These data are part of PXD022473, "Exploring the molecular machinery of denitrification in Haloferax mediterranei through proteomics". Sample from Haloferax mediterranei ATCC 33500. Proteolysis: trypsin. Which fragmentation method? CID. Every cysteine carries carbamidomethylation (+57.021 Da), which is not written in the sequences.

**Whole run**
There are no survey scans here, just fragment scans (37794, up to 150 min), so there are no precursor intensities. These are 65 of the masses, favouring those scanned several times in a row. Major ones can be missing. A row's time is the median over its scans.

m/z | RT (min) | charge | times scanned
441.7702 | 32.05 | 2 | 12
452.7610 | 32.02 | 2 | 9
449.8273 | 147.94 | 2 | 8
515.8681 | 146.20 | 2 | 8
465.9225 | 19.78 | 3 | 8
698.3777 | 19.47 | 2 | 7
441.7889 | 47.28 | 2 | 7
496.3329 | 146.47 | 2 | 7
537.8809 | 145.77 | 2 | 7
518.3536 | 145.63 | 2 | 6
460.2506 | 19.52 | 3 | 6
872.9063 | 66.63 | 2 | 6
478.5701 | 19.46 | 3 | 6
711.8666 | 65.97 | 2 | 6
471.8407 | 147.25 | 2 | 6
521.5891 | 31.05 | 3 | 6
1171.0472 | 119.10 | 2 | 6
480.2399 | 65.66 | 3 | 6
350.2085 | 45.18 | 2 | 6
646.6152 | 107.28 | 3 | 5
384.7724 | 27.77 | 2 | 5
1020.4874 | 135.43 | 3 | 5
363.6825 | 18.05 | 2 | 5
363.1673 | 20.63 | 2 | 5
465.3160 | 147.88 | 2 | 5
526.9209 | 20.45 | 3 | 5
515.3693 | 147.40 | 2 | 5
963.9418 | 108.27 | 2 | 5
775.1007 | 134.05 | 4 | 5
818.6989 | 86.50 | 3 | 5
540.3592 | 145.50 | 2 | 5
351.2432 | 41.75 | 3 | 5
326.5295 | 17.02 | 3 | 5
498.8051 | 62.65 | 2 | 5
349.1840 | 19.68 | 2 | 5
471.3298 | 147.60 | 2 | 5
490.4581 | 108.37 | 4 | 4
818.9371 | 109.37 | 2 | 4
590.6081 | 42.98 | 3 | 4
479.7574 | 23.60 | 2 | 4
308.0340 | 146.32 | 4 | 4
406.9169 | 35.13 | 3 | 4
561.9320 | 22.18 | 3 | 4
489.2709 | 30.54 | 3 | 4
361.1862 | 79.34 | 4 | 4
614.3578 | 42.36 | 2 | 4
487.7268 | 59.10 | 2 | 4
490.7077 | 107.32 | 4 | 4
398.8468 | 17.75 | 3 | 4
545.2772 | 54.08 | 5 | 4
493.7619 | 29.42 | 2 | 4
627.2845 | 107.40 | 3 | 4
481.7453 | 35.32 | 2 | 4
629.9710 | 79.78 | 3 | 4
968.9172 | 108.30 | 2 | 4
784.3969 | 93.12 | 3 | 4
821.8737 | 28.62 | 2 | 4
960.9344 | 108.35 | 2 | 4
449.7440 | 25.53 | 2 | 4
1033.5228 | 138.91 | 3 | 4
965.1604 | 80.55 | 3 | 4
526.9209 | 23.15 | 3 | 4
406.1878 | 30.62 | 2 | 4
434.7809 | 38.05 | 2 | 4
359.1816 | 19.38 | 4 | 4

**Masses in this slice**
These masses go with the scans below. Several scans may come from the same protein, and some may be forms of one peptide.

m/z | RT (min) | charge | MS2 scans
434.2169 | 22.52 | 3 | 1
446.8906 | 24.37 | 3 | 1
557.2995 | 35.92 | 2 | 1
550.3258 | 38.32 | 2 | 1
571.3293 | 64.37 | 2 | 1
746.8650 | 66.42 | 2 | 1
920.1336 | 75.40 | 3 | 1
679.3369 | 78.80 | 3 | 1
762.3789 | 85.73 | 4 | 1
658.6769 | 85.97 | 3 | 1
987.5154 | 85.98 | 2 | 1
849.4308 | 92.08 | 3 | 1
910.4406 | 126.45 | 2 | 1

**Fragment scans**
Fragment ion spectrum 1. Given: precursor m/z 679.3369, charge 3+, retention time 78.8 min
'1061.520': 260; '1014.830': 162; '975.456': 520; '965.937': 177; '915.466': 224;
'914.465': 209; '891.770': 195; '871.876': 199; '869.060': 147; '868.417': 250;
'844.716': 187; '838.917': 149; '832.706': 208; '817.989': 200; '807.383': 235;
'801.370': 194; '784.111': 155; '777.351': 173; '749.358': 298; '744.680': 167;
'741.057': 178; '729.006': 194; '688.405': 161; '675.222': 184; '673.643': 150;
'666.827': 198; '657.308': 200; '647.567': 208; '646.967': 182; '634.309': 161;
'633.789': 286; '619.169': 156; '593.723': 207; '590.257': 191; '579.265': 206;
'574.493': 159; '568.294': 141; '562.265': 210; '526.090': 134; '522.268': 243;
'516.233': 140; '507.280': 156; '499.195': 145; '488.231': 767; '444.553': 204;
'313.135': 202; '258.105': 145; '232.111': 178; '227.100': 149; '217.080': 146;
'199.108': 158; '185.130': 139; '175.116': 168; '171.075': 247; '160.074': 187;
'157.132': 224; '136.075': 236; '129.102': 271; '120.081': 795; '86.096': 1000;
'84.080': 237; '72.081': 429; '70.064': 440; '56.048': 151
Ion assignments: immonium L/I 86.10, immonium F 120.08, y8++ 488.23, y8 975.46, immonium P 70.06, y6 749.36, b9 1061.52, b9-H2O++ 522.27, b8 13C 915.47, b8 914.47, y11-H2O++ 666.83, b7 801.37, y1 175.12, p-NH3+++ 673.64, b2 217.08
Shortlist:
* TDEAIRDLFPENESLMR, probability 0.90

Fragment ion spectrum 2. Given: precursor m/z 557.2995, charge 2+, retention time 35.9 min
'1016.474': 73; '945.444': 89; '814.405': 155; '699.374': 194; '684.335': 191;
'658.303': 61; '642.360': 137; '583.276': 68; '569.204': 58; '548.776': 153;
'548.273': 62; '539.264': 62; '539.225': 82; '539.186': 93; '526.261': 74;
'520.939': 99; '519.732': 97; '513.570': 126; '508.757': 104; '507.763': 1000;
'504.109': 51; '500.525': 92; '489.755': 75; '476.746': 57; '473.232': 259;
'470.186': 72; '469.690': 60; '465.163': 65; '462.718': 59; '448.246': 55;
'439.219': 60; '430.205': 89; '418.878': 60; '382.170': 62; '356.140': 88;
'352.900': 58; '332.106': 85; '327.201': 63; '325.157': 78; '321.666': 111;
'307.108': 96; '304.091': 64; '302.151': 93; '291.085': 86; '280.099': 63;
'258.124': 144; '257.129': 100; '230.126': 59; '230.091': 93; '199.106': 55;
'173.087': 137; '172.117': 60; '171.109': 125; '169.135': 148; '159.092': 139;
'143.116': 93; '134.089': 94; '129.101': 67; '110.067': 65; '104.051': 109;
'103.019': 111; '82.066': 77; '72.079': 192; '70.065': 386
Ion assignments: y9++ 507.76, immonium P 70.07, immonium V 72.08, p-NH3++ 548.78, a2 169.14, y6-NH3 642.36, int. PEEN 470.19, int. PEENL 583.28, int. NLV 327.20
Shortlist:
* VPEENLVGTR, probability 0.30
* something else, probability 0.70

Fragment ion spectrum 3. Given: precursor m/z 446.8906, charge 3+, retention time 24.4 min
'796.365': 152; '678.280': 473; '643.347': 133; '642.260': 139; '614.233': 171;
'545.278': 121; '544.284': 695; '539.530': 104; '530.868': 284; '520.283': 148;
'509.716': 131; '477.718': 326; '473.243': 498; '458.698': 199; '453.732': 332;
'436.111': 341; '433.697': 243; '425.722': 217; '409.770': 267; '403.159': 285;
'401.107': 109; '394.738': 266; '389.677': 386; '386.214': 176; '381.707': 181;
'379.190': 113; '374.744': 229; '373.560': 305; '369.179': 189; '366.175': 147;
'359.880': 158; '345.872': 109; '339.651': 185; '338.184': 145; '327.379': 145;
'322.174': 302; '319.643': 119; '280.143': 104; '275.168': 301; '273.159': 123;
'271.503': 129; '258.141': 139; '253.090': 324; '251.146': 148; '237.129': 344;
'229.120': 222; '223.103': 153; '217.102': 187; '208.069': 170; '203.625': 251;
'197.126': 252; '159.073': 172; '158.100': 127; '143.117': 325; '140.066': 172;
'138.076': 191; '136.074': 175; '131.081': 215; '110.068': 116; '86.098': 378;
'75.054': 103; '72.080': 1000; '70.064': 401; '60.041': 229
Ion assignments: immonium V 72.08, y5 544.28, y4 473.24, b7-H2O 678.28, immonium P 70.06, immonium L/I 86.10, y4++ 237.13, b2 253.09, y6++ 322.17, b9++ 433.70, y3-NH3 369.18, b7-H2O++ 339.65, y3 386.21, b3 366.18, a3 338.18, int. SVA 258.14, y6 643.35, immonium H 110.07
Shortlist:
* DHLDAGSVASPNR, probability 0.90

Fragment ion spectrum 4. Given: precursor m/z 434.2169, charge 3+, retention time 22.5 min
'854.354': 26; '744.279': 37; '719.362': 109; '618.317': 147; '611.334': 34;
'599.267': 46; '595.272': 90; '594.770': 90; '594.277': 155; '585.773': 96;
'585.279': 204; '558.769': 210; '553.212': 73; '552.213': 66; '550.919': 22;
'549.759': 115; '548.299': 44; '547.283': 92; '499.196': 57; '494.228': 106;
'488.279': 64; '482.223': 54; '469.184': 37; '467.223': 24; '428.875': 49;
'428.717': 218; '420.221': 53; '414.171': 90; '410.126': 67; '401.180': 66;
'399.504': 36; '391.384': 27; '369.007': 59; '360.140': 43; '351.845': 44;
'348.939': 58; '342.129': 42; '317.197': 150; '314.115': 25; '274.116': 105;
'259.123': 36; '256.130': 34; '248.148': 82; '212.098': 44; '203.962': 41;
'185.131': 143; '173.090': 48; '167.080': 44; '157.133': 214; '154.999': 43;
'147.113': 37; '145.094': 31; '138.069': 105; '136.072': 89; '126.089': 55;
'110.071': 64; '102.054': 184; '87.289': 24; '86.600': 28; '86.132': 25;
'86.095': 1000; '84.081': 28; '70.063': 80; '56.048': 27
Ion assignments: immonium L/I 86.10, y8++ 428.72, a2 157.13, y10++ 558.77, y11-H2O++ 585.28, immonium E 102.05, y11++ 594.28, y3 317.20, y6 618.32, b2 185.13, y10-H2O++ 549.76, y7 719.36, y9++ 494.23, y11-NH3++ 585.77, y5 547.28, immonium H 110.07, int. EMHT 499.20, int. TA 173.09, int. AEMH 469.18
Shortlist:
* LAEMHTATEAAR, probability 0.99

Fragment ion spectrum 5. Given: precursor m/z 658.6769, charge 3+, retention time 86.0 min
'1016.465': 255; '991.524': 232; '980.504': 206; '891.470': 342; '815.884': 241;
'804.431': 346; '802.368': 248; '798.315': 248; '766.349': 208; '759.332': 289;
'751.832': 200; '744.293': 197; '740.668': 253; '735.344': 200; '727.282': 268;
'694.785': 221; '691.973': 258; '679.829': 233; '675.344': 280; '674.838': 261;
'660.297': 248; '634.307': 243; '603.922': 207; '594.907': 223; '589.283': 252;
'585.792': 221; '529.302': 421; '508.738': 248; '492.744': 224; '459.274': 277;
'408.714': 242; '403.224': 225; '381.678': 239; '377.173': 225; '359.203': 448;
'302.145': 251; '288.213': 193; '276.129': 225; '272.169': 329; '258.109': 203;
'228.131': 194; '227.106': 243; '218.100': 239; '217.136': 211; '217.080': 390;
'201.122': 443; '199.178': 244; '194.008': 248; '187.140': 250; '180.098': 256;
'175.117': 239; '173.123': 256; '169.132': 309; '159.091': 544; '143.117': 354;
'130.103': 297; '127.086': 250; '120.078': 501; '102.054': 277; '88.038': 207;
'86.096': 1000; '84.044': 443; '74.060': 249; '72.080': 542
Ion assignments: immonium L/I 86.10, immonium W 159.09, immonium V 72.08, immonium F 120.08, y3 359.20, immonium E-H2O 84.04, y5 529.30, y7 804.43, y8 891.47, a2 272.17, immonium E 102.05, y1 175.12, y12-NH3++ 679.83, immonium D 88.04, y4-NH3++ 228.13
Shortlist:
* WIDLAQEQVSFQGLPSR, probability 0.90

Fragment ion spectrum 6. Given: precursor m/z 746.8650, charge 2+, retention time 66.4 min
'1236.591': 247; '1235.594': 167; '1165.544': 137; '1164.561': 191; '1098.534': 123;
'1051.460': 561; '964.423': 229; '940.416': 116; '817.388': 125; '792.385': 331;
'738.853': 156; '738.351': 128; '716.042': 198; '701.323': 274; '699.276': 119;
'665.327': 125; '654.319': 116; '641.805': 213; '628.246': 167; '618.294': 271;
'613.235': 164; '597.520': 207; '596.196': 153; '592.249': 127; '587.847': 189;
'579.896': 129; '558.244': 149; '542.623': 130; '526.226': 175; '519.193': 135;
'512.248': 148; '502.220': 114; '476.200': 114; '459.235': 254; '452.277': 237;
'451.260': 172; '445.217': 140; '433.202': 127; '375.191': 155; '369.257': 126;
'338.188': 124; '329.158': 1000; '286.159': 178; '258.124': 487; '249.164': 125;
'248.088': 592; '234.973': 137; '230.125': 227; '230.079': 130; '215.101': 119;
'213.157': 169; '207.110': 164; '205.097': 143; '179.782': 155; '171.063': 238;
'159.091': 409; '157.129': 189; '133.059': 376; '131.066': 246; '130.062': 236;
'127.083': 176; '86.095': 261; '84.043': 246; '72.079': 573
Ion assignments: b3 329.16, y9 1051.46, b2 258.12, immonium W 159.09, y6 792.39, b7 701.32, y11++ 618.29, immonium L/I 86.10, y11 13C 1236.59, immonium E-H2O 84.04, y8 964.42, a2 230.13, y10 1164.56, y3 451.26, y11 1235.59, p-NH3++ 13C 738.85, p-NH3++ 738.35, y2 338.19
Shortlist:
* WAALSGDPEDIYR, probability 0.99

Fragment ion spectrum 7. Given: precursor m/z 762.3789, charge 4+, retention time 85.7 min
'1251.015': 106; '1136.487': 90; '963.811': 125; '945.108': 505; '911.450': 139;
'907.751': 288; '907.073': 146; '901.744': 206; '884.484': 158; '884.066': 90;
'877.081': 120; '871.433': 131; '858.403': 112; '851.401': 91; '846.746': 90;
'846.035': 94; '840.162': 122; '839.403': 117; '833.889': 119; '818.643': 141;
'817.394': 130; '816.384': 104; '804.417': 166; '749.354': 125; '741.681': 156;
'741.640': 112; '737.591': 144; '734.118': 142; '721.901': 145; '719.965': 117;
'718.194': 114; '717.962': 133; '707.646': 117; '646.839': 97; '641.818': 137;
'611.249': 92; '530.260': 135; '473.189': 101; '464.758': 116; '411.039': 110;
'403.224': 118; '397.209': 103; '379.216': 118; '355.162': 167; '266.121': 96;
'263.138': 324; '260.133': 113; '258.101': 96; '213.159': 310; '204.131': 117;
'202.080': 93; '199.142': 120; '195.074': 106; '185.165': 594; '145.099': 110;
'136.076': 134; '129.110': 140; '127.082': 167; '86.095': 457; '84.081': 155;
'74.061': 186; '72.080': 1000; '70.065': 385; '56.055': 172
Ion assignments: immonium V 72.08, a2 185.17, immonium L/I 86.10, b2 213.16, y1++ 74.06, immonium K-NH3 84.08, y23+++ 907.07, y8 911.45, y4 403.22, y2 204.13, y17+++ 707.65, y20+++ 816.38
Shortlist:
* VLIANSNLVGHWDDWEHFHELEAQGK at M+2, probability 0.30
* something else, probability 0.70

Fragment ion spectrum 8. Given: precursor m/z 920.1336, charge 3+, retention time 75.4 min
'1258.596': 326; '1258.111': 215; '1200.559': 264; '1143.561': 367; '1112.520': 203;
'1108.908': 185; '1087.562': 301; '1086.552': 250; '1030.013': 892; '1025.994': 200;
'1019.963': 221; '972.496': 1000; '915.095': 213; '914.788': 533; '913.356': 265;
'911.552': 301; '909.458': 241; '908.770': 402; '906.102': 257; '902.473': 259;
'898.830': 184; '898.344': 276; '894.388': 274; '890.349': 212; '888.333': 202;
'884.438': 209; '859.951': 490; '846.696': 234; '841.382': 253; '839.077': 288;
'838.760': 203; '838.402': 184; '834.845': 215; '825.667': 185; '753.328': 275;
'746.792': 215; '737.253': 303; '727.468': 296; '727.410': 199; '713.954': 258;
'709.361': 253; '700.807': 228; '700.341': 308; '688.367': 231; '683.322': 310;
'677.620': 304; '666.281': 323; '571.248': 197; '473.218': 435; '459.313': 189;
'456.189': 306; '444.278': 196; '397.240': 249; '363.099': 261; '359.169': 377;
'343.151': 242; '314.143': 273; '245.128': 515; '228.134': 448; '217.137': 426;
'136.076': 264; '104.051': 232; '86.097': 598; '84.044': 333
Ion assignments: y18++ 972.50, y19++ 1030.01, immonium L/I 86.10, b2 245.13, b4 473.22, a2 217.14, b3 359.17, y21++ 1143.56, immonium E-H2O 84.04, b6-NH3 683.32, b6 700.34, b4-NH3 456.19, immonium Y 136.08, y7 709.36, y20++ 1086.55, immonium M 104.05
Shortlist:
* MLNNNLDPEVAERPEDLVVYGGTGR, probability 0.90

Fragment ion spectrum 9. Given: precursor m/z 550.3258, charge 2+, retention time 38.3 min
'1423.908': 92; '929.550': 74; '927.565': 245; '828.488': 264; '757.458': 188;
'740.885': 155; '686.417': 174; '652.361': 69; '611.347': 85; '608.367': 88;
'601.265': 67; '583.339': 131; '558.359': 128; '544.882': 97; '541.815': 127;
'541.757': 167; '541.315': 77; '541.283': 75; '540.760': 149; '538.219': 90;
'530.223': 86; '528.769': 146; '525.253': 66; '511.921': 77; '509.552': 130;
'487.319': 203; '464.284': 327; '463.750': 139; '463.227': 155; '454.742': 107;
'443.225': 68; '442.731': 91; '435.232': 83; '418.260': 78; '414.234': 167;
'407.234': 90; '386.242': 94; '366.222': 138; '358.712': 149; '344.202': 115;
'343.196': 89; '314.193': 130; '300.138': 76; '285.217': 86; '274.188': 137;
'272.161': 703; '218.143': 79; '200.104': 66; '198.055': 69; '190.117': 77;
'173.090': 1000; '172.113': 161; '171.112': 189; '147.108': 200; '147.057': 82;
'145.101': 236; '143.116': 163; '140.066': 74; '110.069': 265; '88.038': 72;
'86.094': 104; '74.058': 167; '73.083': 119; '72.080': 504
Ion assignments: b2 173.09, b3 272.16, immonium V 72.08, y10++ 464.28, y9 828.49, y10 927.57, y5 487.32, int. AV 171.11, y8 757.46, y7 686.42, b5 414.23, int. AV-CO 143.12, y6 558.36, p-NH3++ 541.82, immonium L/I 86.09, b4 343.20, p-H2O++ 541.32, int. AQ 200.10
Shortlist:
* TAVAAQAVGIAK, probability 0.99

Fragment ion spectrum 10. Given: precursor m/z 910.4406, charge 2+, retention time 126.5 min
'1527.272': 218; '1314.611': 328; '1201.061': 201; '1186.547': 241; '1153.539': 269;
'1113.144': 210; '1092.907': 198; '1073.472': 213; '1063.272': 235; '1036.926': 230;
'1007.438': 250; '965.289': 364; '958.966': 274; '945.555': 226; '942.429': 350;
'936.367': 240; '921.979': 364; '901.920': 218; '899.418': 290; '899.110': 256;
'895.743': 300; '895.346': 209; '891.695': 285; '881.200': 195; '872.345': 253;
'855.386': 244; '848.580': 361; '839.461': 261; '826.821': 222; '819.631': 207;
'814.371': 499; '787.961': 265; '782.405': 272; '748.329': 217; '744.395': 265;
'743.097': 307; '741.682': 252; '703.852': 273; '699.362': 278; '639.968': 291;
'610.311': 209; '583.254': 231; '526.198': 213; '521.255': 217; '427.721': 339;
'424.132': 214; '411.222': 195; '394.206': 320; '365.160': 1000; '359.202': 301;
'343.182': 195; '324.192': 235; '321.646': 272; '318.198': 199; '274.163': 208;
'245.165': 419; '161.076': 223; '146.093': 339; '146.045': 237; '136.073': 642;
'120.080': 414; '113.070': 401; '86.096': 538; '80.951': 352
Ion assignments: immonium L/I 86.10, y6 814.37, immonium F 120.08, y7 942.43, y10 1314.61, b10 1153.54, y9 1186.55, a2 161.08, p-NH3++ 901.92, y8 1073.47
Shortlist:
* GMGFLQLMQFFDETR, probability 0.90

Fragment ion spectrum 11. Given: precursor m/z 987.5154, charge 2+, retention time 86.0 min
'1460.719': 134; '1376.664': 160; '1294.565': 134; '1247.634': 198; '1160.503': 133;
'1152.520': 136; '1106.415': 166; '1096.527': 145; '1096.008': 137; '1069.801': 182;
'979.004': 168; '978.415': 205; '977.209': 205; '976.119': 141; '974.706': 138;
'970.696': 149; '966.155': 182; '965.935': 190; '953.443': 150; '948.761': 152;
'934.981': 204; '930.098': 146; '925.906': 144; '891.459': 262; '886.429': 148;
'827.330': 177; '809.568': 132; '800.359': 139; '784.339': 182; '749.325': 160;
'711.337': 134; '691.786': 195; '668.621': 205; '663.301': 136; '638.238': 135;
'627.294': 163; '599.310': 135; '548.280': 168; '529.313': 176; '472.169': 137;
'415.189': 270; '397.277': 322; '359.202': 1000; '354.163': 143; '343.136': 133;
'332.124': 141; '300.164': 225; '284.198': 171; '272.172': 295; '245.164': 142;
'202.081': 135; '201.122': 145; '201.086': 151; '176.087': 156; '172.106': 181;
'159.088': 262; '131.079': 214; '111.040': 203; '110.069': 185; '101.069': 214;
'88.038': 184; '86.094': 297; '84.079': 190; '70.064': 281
Same neutral mass as scan 5, in a different charge state and at about the same time. Shared peaks include that scan's y3, y5 and y8.
Ion assignments: y3 359.20, immonium L/I 86.09, a2 272.17, immonium P 70.06, b3 415.19, immonium W 159.09, y8 891.46, b2 300.16, immonium Q 101.07, y11 1247.63, immonium D 88.04, y5 529.31, p-NH3++ 979.00, b5 599.31
Shortlist:
* WIDLAQEQVSFQGLPSR, probability 0.90

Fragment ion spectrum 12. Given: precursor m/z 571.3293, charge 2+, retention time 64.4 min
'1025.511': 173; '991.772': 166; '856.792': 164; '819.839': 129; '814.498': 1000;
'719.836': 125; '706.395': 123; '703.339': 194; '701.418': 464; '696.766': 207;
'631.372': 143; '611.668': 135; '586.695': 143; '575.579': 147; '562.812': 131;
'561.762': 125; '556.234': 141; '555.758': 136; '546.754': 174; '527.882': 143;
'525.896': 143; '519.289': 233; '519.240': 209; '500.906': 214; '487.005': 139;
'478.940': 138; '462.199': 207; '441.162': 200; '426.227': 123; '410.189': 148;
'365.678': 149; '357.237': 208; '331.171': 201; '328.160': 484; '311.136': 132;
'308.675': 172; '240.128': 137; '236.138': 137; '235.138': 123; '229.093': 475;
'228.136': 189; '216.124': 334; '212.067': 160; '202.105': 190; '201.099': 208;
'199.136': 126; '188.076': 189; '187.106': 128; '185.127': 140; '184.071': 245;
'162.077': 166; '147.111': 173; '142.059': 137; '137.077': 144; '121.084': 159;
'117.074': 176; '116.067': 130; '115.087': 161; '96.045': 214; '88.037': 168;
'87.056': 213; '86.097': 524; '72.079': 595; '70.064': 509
Ion assignments: y8 814.50, immonium V 72.08, immonium L/I 86.10, b3 328.16, b2 229.09, y7 701.42, a1 87.06, a2 201.10, y1 147.11, b2-NH3 212.07, b3-NH3 311.14, p-NH3++ 562.81
Shortlist:
* NNVLALAEVAK, probability 0.90

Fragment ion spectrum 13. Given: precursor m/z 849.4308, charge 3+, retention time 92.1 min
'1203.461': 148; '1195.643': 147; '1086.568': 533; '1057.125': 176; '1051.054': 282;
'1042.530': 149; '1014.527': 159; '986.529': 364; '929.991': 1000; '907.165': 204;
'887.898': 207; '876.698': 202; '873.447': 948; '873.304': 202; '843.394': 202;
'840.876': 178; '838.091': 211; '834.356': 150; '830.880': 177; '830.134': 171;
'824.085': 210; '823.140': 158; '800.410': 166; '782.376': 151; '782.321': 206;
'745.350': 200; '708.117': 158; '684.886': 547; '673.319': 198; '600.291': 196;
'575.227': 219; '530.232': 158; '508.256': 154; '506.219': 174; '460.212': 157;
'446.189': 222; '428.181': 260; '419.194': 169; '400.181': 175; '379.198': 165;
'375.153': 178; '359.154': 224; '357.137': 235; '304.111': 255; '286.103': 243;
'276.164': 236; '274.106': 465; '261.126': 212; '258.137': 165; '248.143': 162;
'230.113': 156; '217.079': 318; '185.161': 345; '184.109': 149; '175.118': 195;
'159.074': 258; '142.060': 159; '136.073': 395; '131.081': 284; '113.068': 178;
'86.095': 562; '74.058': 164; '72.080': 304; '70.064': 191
Ion assignments: y16++ 929.99, y15++ 873.45, immonium L/I 86.10, y12++ 684.89, y19++ 1086.57, b3 274.11, y17++ 986.53, immonium V 72.08, a2 131.08, y18++ 1051.05, b5-H2O 428.18, b2 159.07, y2 276.16, b4-H2O 357.14, b5 446.19, b6 575.23, y1 175.12, immonium P 70.06, b4 375.15, y9 1014.53, y18-NH3++ 1042.53
Shortlist:
* ASDTAELIFDDVRVPEENLVGTR, probability 0.99

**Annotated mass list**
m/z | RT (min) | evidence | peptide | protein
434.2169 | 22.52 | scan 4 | LAEMHTATEAAR | caiA
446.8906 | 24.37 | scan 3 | DHLDAGSVASPNR | hutU
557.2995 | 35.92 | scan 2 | VPEENLVGTR (only a guess) | caiA, if the peptide is right
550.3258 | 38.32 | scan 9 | TAVAAQAVGIAK | caiA
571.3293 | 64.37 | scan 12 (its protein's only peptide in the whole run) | NNVLALAEVAK | pncA (rests on one peptide)
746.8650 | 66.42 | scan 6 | WAALSGDPEDIYR | hutU
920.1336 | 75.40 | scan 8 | MLNNNLDPEVAERPEDLVVYGGTGR | hutU
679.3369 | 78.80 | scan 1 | TDEAIRDLFPENESLMR | hutU
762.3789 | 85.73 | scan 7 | VLIANSNLVGHWDDWEHFHELEAQGK at M+2 (only a guess) | hutU, if the peptide is right
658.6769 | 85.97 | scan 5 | WIDLAQEQVSFQGLPSR | hutU
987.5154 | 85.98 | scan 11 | WIDLAQEQVSFQGLPSR | hutU
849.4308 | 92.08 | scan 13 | ASDTAELIFDDVRVPEENLVGTR | caiA
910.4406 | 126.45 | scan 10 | GMGFLQLMQFFDETR | caiA

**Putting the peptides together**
- Scans 1, 3, 5, 6, 8 and 11: 5 peptides of Probable urocanate hydratase (hutU, I3RB40). These scans cover residues 46-70, 377-423 and 464-476 of its 585 residues. Scan 7 may belong here too.
- Scans 4, 9, 10 and 13: 4 peptides of Acyl-CoA dehydrogenase (caiA, I3R4N8). These scans cover residues 207-256 and 286-297 of its 384 residues. Scan 2 may belong here too.